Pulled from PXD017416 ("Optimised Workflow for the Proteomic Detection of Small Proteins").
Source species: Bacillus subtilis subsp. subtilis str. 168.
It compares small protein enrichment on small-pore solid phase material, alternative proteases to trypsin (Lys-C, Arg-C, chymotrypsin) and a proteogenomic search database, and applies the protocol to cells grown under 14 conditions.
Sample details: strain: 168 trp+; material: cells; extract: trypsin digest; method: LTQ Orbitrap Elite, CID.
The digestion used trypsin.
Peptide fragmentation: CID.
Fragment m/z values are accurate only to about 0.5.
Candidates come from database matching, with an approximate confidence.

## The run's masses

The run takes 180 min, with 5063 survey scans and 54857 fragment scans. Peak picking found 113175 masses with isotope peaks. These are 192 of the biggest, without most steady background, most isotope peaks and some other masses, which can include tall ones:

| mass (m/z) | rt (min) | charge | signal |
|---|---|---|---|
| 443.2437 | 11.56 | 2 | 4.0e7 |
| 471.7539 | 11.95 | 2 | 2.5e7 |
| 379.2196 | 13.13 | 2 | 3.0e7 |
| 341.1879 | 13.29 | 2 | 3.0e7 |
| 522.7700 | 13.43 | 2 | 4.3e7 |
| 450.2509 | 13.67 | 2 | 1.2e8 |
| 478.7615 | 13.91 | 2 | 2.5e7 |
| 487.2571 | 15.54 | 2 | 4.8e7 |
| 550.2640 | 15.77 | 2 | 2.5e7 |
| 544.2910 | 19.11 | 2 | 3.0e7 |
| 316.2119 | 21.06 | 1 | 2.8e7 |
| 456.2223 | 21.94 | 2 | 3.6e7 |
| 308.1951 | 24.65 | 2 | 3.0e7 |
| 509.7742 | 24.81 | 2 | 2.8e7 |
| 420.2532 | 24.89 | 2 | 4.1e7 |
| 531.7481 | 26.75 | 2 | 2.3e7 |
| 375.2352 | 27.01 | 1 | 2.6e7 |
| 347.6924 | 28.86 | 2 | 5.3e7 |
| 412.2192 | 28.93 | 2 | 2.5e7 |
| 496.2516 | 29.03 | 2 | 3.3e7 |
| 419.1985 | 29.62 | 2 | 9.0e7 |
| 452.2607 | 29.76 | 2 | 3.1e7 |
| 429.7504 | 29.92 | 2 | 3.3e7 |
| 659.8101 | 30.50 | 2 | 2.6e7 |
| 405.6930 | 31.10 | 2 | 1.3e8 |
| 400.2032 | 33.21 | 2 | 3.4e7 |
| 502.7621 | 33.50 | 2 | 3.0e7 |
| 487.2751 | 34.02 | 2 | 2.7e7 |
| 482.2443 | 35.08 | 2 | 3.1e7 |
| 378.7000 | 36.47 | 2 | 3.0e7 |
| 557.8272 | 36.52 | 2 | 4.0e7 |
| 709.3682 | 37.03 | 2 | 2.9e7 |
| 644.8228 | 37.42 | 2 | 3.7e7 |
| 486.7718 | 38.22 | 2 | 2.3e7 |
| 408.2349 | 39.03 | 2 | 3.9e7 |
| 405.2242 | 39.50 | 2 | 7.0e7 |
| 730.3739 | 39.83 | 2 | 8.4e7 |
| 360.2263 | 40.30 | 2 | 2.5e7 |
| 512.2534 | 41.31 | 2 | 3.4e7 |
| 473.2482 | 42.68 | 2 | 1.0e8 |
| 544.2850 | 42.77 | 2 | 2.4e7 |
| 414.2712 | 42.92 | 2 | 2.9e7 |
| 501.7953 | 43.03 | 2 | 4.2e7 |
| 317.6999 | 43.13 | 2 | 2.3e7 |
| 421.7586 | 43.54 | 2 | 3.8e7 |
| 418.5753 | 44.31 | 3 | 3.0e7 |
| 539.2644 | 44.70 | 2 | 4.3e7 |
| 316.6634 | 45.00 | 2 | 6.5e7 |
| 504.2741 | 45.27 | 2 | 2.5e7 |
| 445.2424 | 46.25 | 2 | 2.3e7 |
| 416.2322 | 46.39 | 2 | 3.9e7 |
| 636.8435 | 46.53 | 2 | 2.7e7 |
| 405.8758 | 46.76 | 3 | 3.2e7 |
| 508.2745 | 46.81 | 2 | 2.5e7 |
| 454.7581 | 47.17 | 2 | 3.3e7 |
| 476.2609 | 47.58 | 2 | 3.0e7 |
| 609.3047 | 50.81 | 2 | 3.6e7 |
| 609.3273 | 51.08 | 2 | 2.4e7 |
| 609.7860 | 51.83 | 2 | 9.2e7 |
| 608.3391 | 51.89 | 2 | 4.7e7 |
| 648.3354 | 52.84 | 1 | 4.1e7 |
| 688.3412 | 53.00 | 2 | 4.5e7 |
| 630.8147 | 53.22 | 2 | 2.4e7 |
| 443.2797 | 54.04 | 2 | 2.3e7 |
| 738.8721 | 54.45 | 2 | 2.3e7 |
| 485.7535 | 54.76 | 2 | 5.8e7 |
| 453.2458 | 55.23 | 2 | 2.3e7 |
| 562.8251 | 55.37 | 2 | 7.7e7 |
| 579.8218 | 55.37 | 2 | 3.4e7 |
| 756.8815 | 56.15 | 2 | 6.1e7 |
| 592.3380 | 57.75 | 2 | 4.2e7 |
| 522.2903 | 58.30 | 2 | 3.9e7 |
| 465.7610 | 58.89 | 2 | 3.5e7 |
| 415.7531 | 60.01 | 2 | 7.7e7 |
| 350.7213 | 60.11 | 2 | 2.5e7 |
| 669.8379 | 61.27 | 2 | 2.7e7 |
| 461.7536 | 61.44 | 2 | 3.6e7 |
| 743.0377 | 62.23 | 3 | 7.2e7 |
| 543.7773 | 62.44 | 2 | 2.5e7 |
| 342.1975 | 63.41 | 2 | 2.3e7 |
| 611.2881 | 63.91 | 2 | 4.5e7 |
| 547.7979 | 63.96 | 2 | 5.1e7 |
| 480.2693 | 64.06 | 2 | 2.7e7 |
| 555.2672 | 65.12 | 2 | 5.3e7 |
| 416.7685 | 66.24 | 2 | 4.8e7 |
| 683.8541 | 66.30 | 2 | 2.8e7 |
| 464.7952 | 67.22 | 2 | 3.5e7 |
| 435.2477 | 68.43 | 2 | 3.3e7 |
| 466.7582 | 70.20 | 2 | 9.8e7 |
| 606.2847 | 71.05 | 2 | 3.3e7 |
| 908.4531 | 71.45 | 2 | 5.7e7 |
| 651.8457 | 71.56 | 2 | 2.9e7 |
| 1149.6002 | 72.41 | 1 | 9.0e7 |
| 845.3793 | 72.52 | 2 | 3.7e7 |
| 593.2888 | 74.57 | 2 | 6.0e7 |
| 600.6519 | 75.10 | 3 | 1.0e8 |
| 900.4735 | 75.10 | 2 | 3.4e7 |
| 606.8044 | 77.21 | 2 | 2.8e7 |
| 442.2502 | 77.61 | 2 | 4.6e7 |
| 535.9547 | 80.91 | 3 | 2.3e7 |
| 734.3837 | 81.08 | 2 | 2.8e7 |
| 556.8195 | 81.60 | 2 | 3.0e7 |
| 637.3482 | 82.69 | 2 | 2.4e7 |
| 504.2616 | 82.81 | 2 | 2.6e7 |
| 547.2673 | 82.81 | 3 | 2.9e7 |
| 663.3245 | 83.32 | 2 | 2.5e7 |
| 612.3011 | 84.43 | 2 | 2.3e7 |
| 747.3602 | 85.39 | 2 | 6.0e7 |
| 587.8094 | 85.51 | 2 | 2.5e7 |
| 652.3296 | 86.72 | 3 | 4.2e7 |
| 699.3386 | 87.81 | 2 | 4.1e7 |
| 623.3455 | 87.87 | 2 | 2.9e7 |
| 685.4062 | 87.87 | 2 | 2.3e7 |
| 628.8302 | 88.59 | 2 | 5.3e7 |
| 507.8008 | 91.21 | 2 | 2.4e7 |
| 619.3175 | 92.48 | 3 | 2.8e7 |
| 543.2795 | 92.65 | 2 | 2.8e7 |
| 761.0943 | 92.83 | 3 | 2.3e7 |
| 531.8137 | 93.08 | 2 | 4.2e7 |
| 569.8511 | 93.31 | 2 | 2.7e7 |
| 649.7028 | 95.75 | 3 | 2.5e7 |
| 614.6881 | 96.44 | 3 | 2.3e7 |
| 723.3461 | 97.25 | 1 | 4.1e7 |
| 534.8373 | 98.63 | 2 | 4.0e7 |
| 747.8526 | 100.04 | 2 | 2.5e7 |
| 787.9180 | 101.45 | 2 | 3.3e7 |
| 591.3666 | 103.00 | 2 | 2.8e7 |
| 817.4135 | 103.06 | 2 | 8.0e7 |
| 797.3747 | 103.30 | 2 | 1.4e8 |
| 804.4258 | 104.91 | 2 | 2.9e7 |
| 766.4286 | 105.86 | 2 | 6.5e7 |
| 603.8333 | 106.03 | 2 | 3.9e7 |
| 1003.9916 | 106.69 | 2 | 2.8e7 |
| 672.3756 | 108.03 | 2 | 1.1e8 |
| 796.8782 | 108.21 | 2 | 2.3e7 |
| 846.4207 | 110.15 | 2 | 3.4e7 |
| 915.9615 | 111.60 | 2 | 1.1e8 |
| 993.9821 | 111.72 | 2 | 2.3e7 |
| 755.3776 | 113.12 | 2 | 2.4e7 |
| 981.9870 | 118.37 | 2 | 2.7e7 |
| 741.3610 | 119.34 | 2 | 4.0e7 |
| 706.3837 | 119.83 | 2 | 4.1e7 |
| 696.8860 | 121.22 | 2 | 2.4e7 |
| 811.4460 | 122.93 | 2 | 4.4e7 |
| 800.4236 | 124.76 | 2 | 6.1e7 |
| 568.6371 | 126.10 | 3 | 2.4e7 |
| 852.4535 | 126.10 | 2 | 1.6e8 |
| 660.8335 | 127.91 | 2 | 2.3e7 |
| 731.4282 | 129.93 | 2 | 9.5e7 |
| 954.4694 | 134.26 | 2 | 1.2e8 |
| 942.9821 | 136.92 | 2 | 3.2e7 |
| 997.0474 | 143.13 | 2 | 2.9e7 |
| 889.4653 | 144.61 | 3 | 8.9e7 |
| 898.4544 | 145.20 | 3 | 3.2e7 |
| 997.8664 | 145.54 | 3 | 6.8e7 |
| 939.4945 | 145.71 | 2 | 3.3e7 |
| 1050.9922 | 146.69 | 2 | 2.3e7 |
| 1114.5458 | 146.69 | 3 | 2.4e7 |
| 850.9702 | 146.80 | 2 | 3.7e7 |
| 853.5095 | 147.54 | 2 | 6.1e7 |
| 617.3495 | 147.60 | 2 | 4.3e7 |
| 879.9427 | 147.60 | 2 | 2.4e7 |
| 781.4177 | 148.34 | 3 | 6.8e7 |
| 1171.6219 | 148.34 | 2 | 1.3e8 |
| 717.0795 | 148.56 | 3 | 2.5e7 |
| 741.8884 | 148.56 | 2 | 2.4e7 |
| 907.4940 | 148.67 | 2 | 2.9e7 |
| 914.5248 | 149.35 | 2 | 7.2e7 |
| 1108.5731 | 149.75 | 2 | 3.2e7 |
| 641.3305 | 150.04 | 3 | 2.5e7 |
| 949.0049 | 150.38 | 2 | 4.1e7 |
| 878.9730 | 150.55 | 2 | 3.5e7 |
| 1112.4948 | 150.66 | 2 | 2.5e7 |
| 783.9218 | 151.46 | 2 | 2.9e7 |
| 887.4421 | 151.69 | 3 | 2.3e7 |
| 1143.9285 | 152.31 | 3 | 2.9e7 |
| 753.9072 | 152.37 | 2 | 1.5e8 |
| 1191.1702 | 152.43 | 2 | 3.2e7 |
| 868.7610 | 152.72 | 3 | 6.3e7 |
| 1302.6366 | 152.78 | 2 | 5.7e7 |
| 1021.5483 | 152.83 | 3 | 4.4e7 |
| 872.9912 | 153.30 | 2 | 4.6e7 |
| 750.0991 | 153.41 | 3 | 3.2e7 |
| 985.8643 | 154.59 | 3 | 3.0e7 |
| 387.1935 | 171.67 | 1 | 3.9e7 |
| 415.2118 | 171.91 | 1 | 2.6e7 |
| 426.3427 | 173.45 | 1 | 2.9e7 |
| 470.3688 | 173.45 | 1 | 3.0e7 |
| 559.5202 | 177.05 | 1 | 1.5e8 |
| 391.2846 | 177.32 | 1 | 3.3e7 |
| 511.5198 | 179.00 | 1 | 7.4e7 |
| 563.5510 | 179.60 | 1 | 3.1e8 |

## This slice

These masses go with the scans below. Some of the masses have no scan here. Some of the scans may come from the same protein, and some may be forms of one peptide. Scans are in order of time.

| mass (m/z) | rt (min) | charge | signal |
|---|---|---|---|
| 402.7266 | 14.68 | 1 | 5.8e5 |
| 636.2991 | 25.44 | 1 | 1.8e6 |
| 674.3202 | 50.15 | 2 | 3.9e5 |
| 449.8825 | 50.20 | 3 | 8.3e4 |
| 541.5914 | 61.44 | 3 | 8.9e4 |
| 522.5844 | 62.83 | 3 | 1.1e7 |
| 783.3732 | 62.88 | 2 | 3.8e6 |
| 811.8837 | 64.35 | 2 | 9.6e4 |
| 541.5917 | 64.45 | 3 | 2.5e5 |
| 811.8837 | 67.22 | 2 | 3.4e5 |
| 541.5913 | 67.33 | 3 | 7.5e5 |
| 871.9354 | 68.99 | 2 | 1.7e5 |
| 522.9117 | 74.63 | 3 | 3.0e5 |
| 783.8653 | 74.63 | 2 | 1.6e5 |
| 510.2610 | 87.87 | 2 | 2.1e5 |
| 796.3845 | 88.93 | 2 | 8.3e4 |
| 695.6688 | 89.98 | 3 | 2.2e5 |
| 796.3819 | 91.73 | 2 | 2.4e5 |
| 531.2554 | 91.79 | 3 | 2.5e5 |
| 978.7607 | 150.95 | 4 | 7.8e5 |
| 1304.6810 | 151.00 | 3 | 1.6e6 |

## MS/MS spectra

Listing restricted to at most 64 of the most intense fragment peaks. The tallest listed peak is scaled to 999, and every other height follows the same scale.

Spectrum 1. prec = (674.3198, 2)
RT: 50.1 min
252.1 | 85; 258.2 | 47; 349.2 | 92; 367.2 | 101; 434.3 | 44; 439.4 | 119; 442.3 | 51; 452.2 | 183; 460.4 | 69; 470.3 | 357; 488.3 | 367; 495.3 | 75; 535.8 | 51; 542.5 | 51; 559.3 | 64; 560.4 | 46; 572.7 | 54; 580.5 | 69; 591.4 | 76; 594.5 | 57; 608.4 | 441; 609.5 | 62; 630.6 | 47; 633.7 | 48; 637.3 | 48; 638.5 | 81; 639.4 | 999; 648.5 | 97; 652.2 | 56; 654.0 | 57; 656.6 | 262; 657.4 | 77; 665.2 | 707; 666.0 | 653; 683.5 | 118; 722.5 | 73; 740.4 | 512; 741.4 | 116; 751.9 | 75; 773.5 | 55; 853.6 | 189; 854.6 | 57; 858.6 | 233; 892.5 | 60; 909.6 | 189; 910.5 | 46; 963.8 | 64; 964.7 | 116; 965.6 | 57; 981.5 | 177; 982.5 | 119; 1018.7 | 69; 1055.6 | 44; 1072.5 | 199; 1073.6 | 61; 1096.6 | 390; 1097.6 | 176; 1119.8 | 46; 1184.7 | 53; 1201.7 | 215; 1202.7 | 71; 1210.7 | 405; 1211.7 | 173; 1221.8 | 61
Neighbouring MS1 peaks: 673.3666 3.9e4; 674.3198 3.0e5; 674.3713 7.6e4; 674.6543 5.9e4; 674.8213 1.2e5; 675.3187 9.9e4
Interpretation: HNDQLGPFYEK
Estimated confidence: secure
Competing matches: -
Assignments: y3 = 439.4, y5 = 683.5, y6 = 740.4, y7 = 853.6, y8 = 981.5, y9 = 1096.6, y10 = 1210.7, b3 = 367.2, b4 = 495.3, b5 = 608.4, b8 = 909.6, b9 = 1072.5, b10 = 1201.7, y2-18 = 258.2, y6-18 = 722.5, b3-18 = 349.2, b5-17 = 591.4, b8-17 = 892.5, b9-17 = 1055.6, b10-17 = 1184.7, a5 = 580.5, precursor-18^2+ = 665.2, b5 iso1 = 609.5, y6 iso1 = 741.4, y7 iso1 = 854.6, b8 iso1 = 910.5, y8 iso1 = 982.5, b9 iso1 = 1073.6, y9 iso1 = 1097.6, b10 iso1 = 1202.7, y10 iso1 = 1211.7

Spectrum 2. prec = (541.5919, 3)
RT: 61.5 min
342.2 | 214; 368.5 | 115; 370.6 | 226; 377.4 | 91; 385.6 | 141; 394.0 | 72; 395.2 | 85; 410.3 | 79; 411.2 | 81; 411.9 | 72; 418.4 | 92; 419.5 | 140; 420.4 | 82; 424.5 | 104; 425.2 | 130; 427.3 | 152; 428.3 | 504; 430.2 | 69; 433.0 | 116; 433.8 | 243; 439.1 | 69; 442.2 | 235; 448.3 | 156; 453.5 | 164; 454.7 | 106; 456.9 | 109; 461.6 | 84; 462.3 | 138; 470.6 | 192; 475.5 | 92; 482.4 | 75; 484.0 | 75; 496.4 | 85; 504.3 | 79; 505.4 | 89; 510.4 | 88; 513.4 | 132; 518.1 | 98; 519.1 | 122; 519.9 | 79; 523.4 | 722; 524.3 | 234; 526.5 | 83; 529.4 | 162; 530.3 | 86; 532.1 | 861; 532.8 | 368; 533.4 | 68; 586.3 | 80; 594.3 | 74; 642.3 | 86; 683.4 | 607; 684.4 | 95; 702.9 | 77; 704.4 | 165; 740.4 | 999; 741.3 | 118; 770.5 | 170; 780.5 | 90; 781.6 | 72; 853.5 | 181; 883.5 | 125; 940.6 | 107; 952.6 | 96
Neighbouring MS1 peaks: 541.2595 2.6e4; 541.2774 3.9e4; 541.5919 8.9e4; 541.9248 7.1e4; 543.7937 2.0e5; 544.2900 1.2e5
Against scan 1, this peptide measures about 275.13 Da heavier. Shared peaks include that scan's y3, y5, y6 and y7. Shifted by that mass: that scan's b3 to 642.3 (b5 here), b4 to 770.5 (b6 here), b5 to 883.5 (b7 here).
Interpretation: AFH[Carbamidomethyl]NDQLGPFYEK
Estimated confidence: uncertain
Competing matches: [Carbamidomethyl]-AFHNDQLGPFYEK, outside chance
Positional isomers that this scan does not fully resolve.
Assignments for the leading candidate: y3 = 439.1, y4 = 586.3, y5 = 683.4, y5^2+ = 342.2, y6 = 740.4, y6^2+ = 370.6, y7 = 853.5, y7^2+ = 427.3, y11^2+ = 702.9, b5 = 642.3, b6 = 770.5, b6^2+ = 385.6, b7 = 883.5, b7^2+ = 442.2, y8-18^2+ = 482.4, y5 iso1 = 684.4, y6 iso1 = 741.3

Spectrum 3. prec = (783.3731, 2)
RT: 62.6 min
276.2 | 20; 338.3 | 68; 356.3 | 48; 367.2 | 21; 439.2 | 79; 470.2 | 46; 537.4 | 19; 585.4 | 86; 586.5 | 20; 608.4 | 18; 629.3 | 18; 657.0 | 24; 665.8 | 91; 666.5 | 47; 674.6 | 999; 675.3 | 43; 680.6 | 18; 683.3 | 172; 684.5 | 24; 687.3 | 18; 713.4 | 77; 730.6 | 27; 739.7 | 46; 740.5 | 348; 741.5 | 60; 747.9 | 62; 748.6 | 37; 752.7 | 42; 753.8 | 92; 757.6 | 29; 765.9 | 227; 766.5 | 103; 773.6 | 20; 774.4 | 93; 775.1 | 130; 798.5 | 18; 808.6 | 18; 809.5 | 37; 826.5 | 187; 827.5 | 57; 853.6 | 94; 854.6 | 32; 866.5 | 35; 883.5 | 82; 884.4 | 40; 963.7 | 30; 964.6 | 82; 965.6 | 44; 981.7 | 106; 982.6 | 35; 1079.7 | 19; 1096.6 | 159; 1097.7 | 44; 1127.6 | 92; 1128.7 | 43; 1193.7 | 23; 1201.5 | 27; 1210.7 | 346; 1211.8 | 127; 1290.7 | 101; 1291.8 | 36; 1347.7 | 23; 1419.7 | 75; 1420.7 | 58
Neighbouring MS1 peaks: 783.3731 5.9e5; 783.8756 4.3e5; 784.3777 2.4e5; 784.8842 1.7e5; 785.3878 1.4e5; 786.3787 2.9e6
Compared with scan 1, the neutral mass is about 218.11 Da heavier. Shared peaks include that scan's y3, y5, y6, y7, y8, y9 and y10. Moved by the same mass: scan 1's b3 to 585.4 (b5 here), b4 to 713.4 (b6 here), b5 to 826.5 (b7 here), b8 to 1127.6 (b10 here), b9 to 1290.7 (b11 here).
Interpretation: AFHNDQLGPFYEK
Estimated confidence: secure
Competing matches: -
Assignments: y2 = 276.2, y3 = 439.2, y5 = 683.3, y6 = 740.5, y7 = 853.6, y8 = 981.7, y9 = 1096.6, y10 = 1210.7, y11 = 1347.7, y11^2+ = 674.6, y12^2+ = 747.9, b3 = 356.3, b4 = 470.2, b5 = 585.4, b6 = 713.4, b7 = 826.5, b8 = 883.5, b10 = 1127.6, b11 = 1290.7, b12 = 1419.7, y5-17 = 666.5, y8-17 = 964.6, y10-17 = 1193.7, b3-18 = 338.3, b7-17 = 809.5, b8-17 = 866.5, precursor-18^2+ = 774.4, y6 iso1 = 741.5, b7 iso1 = 827.5, y7 iso1 = 854.6, b8 iso1 = 884.4, y8-17 iso1 = 965.6, y8 iso1 = 982.6, y9 iso1 = 1097.7, b10 iso1 = 1128.7, y10 iso1 = 1211.8, b11 iso1 = 1291.8, b12 iso1 = 1420.7

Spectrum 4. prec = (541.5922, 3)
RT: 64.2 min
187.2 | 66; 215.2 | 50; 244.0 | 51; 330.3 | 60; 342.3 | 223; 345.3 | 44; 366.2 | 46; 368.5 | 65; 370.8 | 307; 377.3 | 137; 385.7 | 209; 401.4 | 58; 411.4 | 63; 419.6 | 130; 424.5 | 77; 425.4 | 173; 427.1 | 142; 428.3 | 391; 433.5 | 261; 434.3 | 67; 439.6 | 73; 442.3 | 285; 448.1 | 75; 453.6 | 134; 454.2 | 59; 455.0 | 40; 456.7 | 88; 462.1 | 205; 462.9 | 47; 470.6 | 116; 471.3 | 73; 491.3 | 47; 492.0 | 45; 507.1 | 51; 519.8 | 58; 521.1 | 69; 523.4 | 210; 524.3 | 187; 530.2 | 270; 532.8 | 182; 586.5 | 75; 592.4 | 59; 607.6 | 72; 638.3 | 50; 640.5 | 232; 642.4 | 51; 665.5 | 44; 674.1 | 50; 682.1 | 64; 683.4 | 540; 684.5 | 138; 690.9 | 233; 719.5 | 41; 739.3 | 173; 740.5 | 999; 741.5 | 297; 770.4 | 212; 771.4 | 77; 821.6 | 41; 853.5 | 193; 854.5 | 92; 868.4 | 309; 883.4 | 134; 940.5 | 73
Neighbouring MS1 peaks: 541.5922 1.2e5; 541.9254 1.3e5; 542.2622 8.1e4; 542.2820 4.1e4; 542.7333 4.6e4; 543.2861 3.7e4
Interpretation: AFH[Carbamidomethyl]NDQLGPFYEK
Estimated confidence: outside chance
Competing matches: [Carbamidomethyl]-AFHNDQLGPFYEK, outside chance
Positional isomers that this scan does not fully resolve.
Assignments for the leading candidate: y5 = 683.4, y5^2+ = 342.3, y6 = 740.5, y6^2+ = 370.8, y7 = 853.5, y7^2+ = 427.1, y8^2+ = 491.3, b6 = 770.4, b6^2+ = 385.7, b7 = 883.4, b7^2+ = 442.3, b8 = 940.5, b8^2+ = 470.6, b12^2+ = 739.3, y5 iso1 = 684.5, y6 iso1 = 741.5, b6 iso1 = 771.4, y7 iso1 = 854.5

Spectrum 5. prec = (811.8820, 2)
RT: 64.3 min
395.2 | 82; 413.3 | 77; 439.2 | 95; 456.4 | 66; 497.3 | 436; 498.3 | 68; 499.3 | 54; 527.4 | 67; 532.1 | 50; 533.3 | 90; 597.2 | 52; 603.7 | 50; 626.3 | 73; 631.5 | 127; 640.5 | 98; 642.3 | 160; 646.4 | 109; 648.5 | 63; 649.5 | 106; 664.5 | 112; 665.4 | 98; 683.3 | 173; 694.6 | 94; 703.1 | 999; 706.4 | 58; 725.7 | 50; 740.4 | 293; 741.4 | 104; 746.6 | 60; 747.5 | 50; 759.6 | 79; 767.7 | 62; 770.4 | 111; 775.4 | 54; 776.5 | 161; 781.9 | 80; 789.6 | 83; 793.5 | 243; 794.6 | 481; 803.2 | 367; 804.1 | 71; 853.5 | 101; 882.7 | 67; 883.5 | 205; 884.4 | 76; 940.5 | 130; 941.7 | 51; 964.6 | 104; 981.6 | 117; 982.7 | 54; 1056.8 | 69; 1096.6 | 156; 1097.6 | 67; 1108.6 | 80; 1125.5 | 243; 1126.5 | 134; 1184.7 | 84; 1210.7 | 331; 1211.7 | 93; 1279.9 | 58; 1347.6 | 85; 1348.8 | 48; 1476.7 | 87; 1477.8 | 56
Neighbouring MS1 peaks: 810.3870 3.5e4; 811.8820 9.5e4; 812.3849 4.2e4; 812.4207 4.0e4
Compared with scan 3, the neutral mass is about 57.02 Da heavier. The peaks in common include scan 3's y3, y5, y6, y7, y8, y9 and y10. Moved by the same mass: that scan's b3 to 413.3, b4 to 527.4, b5 to 642.3, b6 to 770.4, b7 to 883.5.
Interpretation: AFH[Carbamidomethyl]NDQLGPFYEK
Estimated confidence: favoured
Competing matches: -
Assignments: y3 = 439.2, y5 = 683.3, y6 = 740.4, y7 = 853.5, y8 = 981.6, y9 = 1096.6, y10 = 1210.7, y11^2+ = 703.1, y12^2+ = 776.5, b3 = 413.3, b4 = 527.4, b5 = 642.3, b6 = 770.4, b7 = 883.5, b8 = 940.5, b10 = 1184.7, b11 = 1347.6, b12 = 1476.7, y8-17 = 964.6, b3-18 = 395.2, precursor-18^2+ = 803.2, y6 iso1 = 741.4, b7 iso1 = 884.4, b8 iso1 = 941.7, y8 iso1 = 982.7, y9 iso1 = 1097.6, y10 iso1 = 1211.7, b11 iso1 = 1348.8, b12 iso1 = 1477.8

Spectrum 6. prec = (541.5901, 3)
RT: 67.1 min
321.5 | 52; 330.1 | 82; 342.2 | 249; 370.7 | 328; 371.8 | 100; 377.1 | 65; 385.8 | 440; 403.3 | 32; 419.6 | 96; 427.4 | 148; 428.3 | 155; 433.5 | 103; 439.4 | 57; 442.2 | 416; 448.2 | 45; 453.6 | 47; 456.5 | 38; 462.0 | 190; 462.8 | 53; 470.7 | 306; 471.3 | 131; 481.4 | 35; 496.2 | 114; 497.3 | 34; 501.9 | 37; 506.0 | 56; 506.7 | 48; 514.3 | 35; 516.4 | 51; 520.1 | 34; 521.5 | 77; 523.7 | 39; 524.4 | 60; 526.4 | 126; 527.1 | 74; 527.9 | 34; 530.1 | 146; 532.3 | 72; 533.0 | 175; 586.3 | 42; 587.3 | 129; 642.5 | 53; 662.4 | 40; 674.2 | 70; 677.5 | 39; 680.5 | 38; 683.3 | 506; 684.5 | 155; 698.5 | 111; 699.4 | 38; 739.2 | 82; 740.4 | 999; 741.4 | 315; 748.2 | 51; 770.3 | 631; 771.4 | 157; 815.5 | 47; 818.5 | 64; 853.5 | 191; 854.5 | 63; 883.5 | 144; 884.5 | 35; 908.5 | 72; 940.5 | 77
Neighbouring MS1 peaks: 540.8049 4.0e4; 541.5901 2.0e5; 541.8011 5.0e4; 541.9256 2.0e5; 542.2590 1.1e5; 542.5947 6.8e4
Compared with scan 3, this peptide measures about 57.02 Da heavier. The peaks in common include scan 3's y5, y6 and y7. Shifted by that mass: that scan's b6 to 770.3, b7 to 883.5, b8 to 940.5.
Interpretation: [Carbamidomethyl]-AFHNDQLGPFYEK
Estimated confidence: uncertain
Competing matches: AFH[Carbamidomethyl]NDQLGPFYEK, outside chance
Positional isomers that this scan does not fully resolve.
Assignments for the leading candidate: y4 = 586.3, y5 = 683.3, y5^2+ = 342.2, y6 = 740.4, y6^2+ = 370.7, y7 = 853.5, y7^2+ = 427.4, b6 = 770.3, b6^2+ = 385.8, b7 = 883.5, b7^2+ = 442.2, b8 = 940.5, b8^2+ = 470.7, y5 iso1 = 684.5, y6 iso1 = 741.4, b6 iso1 = 771.4, y7 iso1 = 854.5, b7 iso1 = 884.5

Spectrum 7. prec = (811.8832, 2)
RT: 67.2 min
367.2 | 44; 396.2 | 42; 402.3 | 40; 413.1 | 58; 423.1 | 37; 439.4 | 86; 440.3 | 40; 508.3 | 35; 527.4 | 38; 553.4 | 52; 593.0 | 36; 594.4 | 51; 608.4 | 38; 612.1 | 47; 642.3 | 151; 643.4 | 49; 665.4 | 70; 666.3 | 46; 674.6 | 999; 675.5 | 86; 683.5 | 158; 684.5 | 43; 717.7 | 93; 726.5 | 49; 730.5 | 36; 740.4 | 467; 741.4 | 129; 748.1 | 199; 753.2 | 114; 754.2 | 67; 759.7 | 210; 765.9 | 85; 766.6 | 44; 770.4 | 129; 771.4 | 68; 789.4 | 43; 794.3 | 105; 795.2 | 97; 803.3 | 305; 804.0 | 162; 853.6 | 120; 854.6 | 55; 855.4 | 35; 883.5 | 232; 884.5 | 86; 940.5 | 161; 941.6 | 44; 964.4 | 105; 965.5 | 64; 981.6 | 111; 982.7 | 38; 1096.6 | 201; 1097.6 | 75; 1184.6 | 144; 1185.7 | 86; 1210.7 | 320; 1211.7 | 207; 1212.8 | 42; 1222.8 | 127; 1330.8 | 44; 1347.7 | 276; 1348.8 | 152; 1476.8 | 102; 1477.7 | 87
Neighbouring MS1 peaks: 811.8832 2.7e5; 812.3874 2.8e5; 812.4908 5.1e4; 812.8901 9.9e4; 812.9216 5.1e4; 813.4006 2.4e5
Against scan 3, the neutral mass is about 57.02 Da heavier. The peaks in common include scan 3's y3, y5, y6, y7, y8, y9, y10 and y12^2+. Shifted by that mass: scan 3's b4 to 527.4, b5 to 642.3, b6 to 770.4, b7 to 883.5, b8 to 940.5.
Interpretation: [Carbamidomethyl]-AFHNDQLGPFYEK
Estimated confidence: probable
Competing matches: -
Assignments: y3 = 439.4, y5 = 683.5, y6 = 740.4, y7 = 853.6, y8 = 981.6, y9 = 1096.6, y10 = 1210.7, y12^2+ = 748.1, b4 = 527.4, b5 = 642.3, b6 = 770.4, b7 = 883.5, b8 = 940.5, b10 = 1184.6, b12 = 1476.8, b3-17 = 396.2, y11^2+ or b11^2+ = 674.6, y11 or b11 = 1347.7, precursor-18^2+ = 803.3, b5 iso1 = 643.4, y5 iso1 = 684.5, y6 iso1 = 741.4, b6 iso1 = 771.4, y7 iso1 = 854.6, b7 iso1 = 884.5, b8 iso1 = 941.6, y8 iso1 = 982.7, y9 iso1 = 1097.6, b10 iso1 = 1185.7, y10 iso1 = 1211.7, b12 iso1 = 1477.7

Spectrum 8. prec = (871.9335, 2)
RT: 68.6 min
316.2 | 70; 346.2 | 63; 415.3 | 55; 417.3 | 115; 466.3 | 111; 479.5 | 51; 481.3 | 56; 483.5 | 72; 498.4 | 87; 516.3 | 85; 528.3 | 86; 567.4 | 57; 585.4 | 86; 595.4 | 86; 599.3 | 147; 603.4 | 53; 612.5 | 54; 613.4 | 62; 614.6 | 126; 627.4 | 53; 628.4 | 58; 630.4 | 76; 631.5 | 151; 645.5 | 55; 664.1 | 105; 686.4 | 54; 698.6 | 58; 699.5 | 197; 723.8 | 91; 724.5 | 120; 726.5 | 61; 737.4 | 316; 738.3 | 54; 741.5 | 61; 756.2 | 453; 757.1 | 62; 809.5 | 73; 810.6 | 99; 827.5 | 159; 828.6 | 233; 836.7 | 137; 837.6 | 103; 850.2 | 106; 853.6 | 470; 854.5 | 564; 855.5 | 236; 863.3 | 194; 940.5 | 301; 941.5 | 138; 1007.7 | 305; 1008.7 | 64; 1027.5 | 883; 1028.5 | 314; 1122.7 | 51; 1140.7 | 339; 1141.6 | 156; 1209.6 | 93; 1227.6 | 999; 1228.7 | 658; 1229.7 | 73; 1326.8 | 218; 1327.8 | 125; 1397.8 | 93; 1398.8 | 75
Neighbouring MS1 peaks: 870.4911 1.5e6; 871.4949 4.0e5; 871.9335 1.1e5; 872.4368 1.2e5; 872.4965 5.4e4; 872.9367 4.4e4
Interpretation: TMLAVSLSSEEEYKR
Estimated confidence: secure
Competing matches: -
Assignments: y3 = 466.3, y4 = 595.4, y5 = 724.5, y6 = 853.6, y7 = 940.5, y8 = 1027.5, y9 = 1140.7, y10 = 1227.6, y10^2+ = 614.6, y11 = 1326.8, y11^2+ = 664.1, y12 = 1397.8, y12^2+ = 699.5, y13^2+ = 756.2, b3 = 346.2, b4 = 417.3, b5 = 516.3, b6 = 603.4, y9-18 = 1122.7, y10-18 = 1209.6, b5-18 = 498.4, b6-18 = 585.4, b7-18 = 698.6, precursor-18^2+ = 863.3, y7 iso1 = 941.5, y8 iso1 = 1028.5, y9 iso1 = 1141.6, y10 iso1 = 1228.7, y11 iso1 = 1327.8, y12 iso1 = 1398.8

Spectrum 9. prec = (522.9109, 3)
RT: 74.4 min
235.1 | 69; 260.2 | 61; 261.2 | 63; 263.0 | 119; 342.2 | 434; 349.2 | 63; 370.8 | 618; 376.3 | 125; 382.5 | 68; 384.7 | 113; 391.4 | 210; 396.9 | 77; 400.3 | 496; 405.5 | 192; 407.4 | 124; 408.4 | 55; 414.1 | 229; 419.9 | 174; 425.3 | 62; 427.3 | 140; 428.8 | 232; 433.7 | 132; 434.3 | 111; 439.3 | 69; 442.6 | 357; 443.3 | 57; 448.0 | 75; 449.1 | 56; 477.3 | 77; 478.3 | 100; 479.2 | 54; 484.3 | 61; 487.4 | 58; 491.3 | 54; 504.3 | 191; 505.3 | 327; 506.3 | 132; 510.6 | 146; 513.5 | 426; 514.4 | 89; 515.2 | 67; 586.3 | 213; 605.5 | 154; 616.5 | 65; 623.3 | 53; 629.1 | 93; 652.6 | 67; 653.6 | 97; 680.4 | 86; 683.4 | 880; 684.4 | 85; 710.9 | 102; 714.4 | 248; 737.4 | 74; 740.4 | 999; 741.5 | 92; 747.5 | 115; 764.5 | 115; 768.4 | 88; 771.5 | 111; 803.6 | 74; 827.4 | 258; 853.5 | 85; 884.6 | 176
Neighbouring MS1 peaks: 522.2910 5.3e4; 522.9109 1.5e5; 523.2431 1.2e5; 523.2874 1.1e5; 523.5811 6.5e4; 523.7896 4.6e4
Compared with scan 3, the neutral mass is about 0.98 Da heavier. The peaks in common include that scan's y3, y5, y6 and y7.
Interpretation: AFHN[Deamidated]DQLGPFYEK
Estimated confidence: favoured
Competing matches: AFHNDQ[Deamidated]LGPFYEK, outside chance
Positional isomers that this scan does not fully resolve.
Assignments for the leading candidate: y3 = 439.3, y5 = 683.4, y5^2+ = 342.2, y6 = 740.4, y6^2+ = 370.8, y7 = 853.5, y7^2+ = 427.3, b6 = 714.4, b7 = 827.4, b8 = 884.6, b8^2+ = 442.6, b12^2+ = 710.9, b7-18^2+ = 405.5, y4 or b5 = 586.3, y5 iso1 = 684.4, y6 iso1 = 741.5

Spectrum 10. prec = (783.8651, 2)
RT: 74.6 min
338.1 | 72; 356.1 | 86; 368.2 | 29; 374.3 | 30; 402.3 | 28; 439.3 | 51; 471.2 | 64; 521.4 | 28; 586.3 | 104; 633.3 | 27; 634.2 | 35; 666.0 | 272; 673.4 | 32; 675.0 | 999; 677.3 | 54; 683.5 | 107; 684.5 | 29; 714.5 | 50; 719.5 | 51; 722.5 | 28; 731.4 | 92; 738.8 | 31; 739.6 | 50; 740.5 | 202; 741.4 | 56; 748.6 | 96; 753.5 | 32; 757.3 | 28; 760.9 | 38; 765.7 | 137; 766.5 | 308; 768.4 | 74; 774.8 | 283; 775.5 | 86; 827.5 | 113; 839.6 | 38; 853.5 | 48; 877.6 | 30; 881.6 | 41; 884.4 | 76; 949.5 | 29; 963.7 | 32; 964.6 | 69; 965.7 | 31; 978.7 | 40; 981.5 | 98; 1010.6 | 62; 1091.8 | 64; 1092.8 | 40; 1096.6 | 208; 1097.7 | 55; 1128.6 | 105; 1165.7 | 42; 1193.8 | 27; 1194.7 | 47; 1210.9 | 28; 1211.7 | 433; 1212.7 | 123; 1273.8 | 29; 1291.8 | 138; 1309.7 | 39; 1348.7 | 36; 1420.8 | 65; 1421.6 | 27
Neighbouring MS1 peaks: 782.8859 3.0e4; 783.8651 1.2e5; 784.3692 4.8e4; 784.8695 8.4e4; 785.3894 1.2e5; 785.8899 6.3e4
Against scan 3, this peptide measures about 0.98 Da heavier. Recurring here: that scan's b3, y3, y5, y6, y7, y9 and y11^2+.
Interpretation: AFHN[Deamidated]DQLGPFYEK
Estimated confidence: secure
Competing matches: -
Assignments: y3 = 439.3, y5 = 683.5, y6 = 740.5, y7 = 853.5, y9 = 1096.6, y10 = 1211.7, y11 = 1348.7, y11^2+ = 675.0, y12^2+ = 748.6, b3 = 356.1, b4 = 471.2, b6 = 714.5, b7 = 827.5, b8 = 884.4, b10 = 1128.6, b11 = 1291.8, b12 = 1420.8, y6-18 = 722.5, y11-18^2+ = 666.0, b11-18 = 1273.8, b5 or y4 = 586.3, b9 or y8 = 981.5, precursor-18^2+ = 774.8, y5 iso1 = 684.5, y6 iso1 = 741.4, y9 iso1 = 1097.7, y10 iso1 = 1212.7, b12 iso1 = 1421.6

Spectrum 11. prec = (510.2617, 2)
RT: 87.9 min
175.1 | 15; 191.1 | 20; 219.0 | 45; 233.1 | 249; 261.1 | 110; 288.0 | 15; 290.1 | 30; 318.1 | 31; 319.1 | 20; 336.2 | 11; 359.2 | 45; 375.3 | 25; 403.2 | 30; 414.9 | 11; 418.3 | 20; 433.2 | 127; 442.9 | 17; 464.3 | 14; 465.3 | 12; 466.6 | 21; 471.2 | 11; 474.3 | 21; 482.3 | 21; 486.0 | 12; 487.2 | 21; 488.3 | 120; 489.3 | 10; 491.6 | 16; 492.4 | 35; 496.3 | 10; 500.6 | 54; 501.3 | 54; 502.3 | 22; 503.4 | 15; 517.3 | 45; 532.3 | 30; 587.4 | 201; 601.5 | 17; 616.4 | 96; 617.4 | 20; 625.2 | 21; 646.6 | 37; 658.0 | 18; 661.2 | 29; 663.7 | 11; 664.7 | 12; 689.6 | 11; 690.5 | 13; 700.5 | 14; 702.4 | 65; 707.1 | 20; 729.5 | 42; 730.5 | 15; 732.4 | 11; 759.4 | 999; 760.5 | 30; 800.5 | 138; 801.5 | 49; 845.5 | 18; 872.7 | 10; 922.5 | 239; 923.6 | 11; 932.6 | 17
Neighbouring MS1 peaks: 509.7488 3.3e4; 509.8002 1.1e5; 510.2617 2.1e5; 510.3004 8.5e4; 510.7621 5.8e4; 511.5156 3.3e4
Interpretation: PYGDVEALR
Estimated confidence: secure
Competing matches: -
Assignments: y3 = 359.2, y4 = 488.3, y5 = 587.4, y6 = 702.4, y7 = 759.4, y8 = 922.5, b2 = 261.1, b3 = 318.1, b4 = 433.2, b5 = 532.3, b6 = 661.2, a2 = 233.1, a3 = 290.1, precursor-18^2+ = 501.3, y4 iso1 = 489.3, y7 iso1 = 760.5, y8 iso1 = 923.6

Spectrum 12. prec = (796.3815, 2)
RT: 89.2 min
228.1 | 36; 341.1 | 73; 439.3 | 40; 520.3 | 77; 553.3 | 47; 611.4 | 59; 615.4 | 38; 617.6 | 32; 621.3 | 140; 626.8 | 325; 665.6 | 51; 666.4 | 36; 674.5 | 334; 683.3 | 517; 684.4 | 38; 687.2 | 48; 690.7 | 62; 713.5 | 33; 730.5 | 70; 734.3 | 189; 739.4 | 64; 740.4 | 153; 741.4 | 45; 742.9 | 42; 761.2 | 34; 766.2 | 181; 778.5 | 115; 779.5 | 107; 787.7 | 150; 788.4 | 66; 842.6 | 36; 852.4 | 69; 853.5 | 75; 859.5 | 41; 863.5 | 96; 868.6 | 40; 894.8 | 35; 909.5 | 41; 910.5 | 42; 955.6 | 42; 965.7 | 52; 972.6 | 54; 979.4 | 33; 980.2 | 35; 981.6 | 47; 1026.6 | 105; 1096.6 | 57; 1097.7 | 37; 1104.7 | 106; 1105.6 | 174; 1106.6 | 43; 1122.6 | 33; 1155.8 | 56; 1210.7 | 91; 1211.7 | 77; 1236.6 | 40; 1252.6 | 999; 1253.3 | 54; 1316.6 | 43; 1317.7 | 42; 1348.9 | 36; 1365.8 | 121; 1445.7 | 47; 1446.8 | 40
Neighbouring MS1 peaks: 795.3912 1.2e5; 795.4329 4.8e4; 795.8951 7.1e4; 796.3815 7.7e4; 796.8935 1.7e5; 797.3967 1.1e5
Against scan 3, this peptide measures about 26.02 Da heavier. Recurring here: scan 3's y3, y5, y6, y7, y8, y9, y10 and y11^2+. Shifted by that mass: scan 3's b5 to 611.4, b6 to 739.4, b7 to 852.4, b8 to 909.5, b11 to 1316.6.
Interpretation: [Delta:H(2)C(2)]-AFHNDQLGPFYEK
Estimated confidence: favoured
Competing matches: -
Assignments: y3 = 439.3, y5 = 683.3, y6 = 740.4, y7 = 853.5, y8 = 981.6, y9 = 1096.6, y10 = 1210.7, y11^2+ = 674.5, b5 = 611.4, b6 = 739.4, b7 = 852.4, b8 = 909.5, b11 = 1316.6, b12 = 1445.7, b2-17 = 228.1, precursor-18^2+ = 787.7, y5 iso1 = 684.4, y6 iso1 = 741.4, y9 iso1 = 1097.7, y10 iso1 = 1211.7, b11 iso1 = 1317.7, b12 iso1 = 1446.8

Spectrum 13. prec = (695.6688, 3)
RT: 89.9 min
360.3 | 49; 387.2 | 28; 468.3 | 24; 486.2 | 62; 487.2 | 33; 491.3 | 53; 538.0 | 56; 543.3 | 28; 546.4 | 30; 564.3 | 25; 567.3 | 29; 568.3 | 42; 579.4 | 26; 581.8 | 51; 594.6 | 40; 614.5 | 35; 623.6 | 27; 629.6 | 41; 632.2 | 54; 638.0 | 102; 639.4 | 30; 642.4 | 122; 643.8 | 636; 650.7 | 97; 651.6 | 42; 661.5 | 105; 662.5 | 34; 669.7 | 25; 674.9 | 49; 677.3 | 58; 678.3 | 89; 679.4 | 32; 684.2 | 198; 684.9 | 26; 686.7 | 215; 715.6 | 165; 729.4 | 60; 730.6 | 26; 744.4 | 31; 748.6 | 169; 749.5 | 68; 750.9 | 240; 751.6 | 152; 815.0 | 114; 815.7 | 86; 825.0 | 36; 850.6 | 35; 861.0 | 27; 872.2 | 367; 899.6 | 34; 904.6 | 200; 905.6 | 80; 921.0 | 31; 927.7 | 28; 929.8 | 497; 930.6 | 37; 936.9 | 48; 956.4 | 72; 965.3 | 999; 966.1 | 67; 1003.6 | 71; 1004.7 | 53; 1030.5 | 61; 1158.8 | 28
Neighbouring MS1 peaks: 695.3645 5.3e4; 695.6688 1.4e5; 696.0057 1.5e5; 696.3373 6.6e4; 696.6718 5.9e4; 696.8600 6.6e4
Interpretation: GVADNQAEIIAC[Carbamidomethyl]VGNFH[Carbamidomethyl]GR
Estimated confidence: favoured
Competing matches: -
Assignments: y6 = 744.4, y11^2+ = 650.7, y12^2+ = 715.6, y13^2+ = 750.9, y14^2+ = 815.0, y15^2+ = 872.2, y16^2+ = 929.8, y17^2+ = 965.3, y17^3+ = 643.8, b6-18 = 567.3, b6-17 = 568.3

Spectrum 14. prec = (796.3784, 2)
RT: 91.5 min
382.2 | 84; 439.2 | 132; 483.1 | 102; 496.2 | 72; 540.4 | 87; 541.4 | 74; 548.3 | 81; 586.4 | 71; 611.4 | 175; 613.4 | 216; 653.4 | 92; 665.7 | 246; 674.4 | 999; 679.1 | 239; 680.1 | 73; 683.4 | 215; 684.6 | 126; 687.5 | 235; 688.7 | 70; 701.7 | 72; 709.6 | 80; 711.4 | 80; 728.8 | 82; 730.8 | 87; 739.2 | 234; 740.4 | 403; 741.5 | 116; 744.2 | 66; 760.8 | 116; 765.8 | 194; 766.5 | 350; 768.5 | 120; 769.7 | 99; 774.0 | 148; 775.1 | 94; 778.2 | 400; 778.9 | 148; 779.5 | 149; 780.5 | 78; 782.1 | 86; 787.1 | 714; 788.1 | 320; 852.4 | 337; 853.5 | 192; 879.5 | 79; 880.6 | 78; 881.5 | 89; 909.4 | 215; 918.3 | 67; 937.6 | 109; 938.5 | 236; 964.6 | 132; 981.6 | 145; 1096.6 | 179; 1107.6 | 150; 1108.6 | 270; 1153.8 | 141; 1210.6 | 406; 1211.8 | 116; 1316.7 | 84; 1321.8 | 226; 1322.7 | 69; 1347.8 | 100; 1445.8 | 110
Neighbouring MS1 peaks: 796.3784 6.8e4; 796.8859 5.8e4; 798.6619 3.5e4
Against scan 3, the neutral mass is about 26.01 Da heavier. The peaks in common include scan 3's y3, y5, y6, y7, y8, y9, y10 and y11^2+. Shifted by that mass: that scan's b3 to 382.2, b4 to 496.2, b5 to 611.4, b7 to 852.4, b8 to 909.4.
Interpretation: [Delta:H(2)C(2)]-AFHNDQLGPFYEK
Estimated confidence: favoured
Competing matches: -
Assignments: y3 = 439.2, y4 = 586.4, y5 = 683.4, y6 = 740.4, y7 = 853.5, y8 = 981.6, y9 = 1096.6, y10 = 1210.6, y11^2+ = 674.4, b3 = 382.2, b4 = 496.2, b5 = 611.4, b7 = 852.4, b8 = 909.4, b11 = 1316.7, b12 = 1445.8, b6 or y12-18^2+ = 739.2, precursor-18^2+ = 787.1, y5 iso1 = 684.6, y6 iso1 = 741.5, y10 iso1 = 1211.8

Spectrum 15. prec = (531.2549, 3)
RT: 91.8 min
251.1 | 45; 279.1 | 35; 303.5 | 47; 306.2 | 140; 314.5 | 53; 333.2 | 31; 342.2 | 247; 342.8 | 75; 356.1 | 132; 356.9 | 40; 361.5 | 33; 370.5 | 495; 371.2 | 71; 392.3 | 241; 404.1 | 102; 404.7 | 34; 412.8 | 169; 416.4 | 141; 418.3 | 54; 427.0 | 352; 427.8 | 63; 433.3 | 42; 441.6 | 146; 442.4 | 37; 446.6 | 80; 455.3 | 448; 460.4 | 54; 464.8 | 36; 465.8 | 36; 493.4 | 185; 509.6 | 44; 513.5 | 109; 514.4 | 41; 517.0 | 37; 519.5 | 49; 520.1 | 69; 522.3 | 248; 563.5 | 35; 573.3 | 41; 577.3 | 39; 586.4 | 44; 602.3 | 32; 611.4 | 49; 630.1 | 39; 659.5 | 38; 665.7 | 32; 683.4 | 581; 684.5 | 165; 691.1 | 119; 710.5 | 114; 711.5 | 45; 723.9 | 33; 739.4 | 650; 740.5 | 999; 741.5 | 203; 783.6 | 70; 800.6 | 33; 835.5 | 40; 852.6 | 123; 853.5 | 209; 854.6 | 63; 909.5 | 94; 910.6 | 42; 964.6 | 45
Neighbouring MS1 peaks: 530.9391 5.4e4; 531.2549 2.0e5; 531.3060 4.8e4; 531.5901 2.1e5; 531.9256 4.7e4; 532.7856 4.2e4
Compared with scan 3, the neutral mass is about 26.01 Da heavier. Shared peaks include scan 3's y5, y6 and y7. Shifted by that mass: that scan's b5 to 611.4, b6 to 739.4, b7 to 852.6, b8 to 909.5.
Interpretation: [Delta:H(2)C(2)]-AFHNDQLGPFYEK
Estimated confidence: favoured
Competing matches: -
Assignments: y4 = 586.4, y5 = 683.4, y5^2+ = 342.2, y6 = 740.5, y7 = 853.5, b5 = 611.4, b5^2+ = 306.2, b6 = 739.4, b6^2+ = 370.5, b7 = 852.6, b7^2+ = 427.0, b8 = 909.5, b8^2+ = 455.3, b10^2+ = 577.3, y8-17 = 964.6, y5 iso1 = 684.5, y6 iso1 = 741.5, y7 iso1 = 854.6, b8 iso1 = 910.6

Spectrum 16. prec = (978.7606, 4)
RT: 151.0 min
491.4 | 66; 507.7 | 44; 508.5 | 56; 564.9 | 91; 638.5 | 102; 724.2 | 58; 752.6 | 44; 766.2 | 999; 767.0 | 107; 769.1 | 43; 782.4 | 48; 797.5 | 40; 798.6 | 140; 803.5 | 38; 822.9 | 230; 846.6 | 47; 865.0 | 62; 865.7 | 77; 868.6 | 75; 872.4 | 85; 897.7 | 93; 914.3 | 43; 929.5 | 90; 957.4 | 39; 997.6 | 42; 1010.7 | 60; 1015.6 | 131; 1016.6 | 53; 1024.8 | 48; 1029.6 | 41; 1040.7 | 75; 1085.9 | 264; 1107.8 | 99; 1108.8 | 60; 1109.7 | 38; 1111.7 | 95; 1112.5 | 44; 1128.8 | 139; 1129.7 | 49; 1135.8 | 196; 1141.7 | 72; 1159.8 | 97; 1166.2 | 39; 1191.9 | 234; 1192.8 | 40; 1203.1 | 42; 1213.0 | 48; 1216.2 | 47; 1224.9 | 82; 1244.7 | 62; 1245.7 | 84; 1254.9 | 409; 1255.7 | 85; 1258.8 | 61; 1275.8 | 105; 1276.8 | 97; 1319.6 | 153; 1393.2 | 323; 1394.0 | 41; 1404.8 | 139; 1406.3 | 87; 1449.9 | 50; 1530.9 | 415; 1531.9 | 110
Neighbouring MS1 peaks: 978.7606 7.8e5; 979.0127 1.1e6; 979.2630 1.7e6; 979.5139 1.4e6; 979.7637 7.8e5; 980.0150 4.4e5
Interpretation: QAITPNTAAFLFEPIQGEAGIVIPPEGFLQEAAAIC[Carbamidomethyl]K
Estimated confidence: probable
Competing matches: -
Assignments: y4 = 491.4, y14 = 1530.9, y14^2+ = 766.2, y24^2+ = 1254.9, y25^2+ = 1319.6, y26^2+ = 1393.2, b8 = 797.5, b9 = 868.6, b10 = 1015.6, b11 = 1128.8, b11^2+ = 564.9, b12 = 1275.8, b12^2+ = 638.5, b13 = 1404.8, b23^2+ = 1191.9, b10-18 = 997.6, b11-17 = 1111.7, b12-17 = 1258.8, y21^2+ or b21^2+ = 1085.9, b10 iso1 = 1016.6, b11 iso1 = 1129.7, b12 iso1 = 1276.8, y14 iso1 = 1531.9

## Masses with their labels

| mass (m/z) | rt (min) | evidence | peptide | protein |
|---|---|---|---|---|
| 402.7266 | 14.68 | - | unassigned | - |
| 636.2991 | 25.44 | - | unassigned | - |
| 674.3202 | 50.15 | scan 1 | HNDQLGPFYEK | rocD |
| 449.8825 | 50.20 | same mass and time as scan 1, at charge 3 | HNDQLGPFYEK | rocD |
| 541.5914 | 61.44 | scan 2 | AFH[Carbamidomethyl]NDQLGPFYEK (uncertain) | rocD, if the peptide is right |
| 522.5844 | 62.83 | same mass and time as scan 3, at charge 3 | AFHNDQLGPFYEK | rocD |
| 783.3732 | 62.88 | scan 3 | AFHNDQLGPFYEK | rocD |
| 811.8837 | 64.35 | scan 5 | AFH[Carbamidomethyl]NDQLGPFYEK (uncertain) | rocD, if the peptide is right |
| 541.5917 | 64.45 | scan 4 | AFH[Carbamidomethyl]NDQLGPFYEK (only a guess) | rocD, if the peptide is right |
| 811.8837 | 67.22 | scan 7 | [Carbamidomethyl]-AFHNDQLGPFYEK | rocD |
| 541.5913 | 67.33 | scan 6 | [Carbamidomethyl]-AFHNDQLGPFYEK (uncertain) | rocD, if the peptide is right |
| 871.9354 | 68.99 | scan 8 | TMLAVSLSSEEEYKR | rocD |
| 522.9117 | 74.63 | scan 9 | AFHN[Deamidated]DQLGPFYEK (site uncertain) | rocD |
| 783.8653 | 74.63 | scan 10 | AFHN[Deamidated]DQLGPFYEK | rocD |
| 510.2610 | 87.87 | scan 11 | PYGDVEALR | rocD |
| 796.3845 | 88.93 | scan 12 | [Delta:H(2)C(2)]-AFHNDQLGPFYEK (uncertain) | rocD, if the peptide is right |
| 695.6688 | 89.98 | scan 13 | GVADNQAEIIAC[Carbamidomethyl]VGNFH[Carbamidomethyl]GR (uncertain) | rocD, if the peptide is right |
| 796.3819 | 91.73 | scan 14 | [Delta:H(2)C(2)]-AFHNDQLGPFYEK (uncertain) | rocD, if the peptide is right |
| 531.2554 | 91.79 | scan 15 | [Delta:H(2)C(2)]-AFHNDQLGPFYEK (uncertain) | rocD, if the peptide is right |
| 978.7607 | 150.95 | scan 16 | QAITPNTAAFLFEPIQGEAGIVIPPEGFLQEAAAIC[Carbamidomethyl]K | rocD |
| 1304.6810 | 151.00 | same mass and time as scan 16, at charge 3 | QAITPNTAAFLFEPIQGEAGIVIPPEGFLQEAAAIC[Carbamidomethyl]K | rocD |

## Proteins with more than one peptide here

- Scans 1, 3, 7, 8, 9, 10, 11 and 16: 5 peptides of Ornithine aminotransferase (rocD, P38021). These scans cover residues 81-93, 148-162 and 175-220 of its 401 residues. Scans 2, 4, 5, 6, 12, 13, 14 and 15 may belong here too.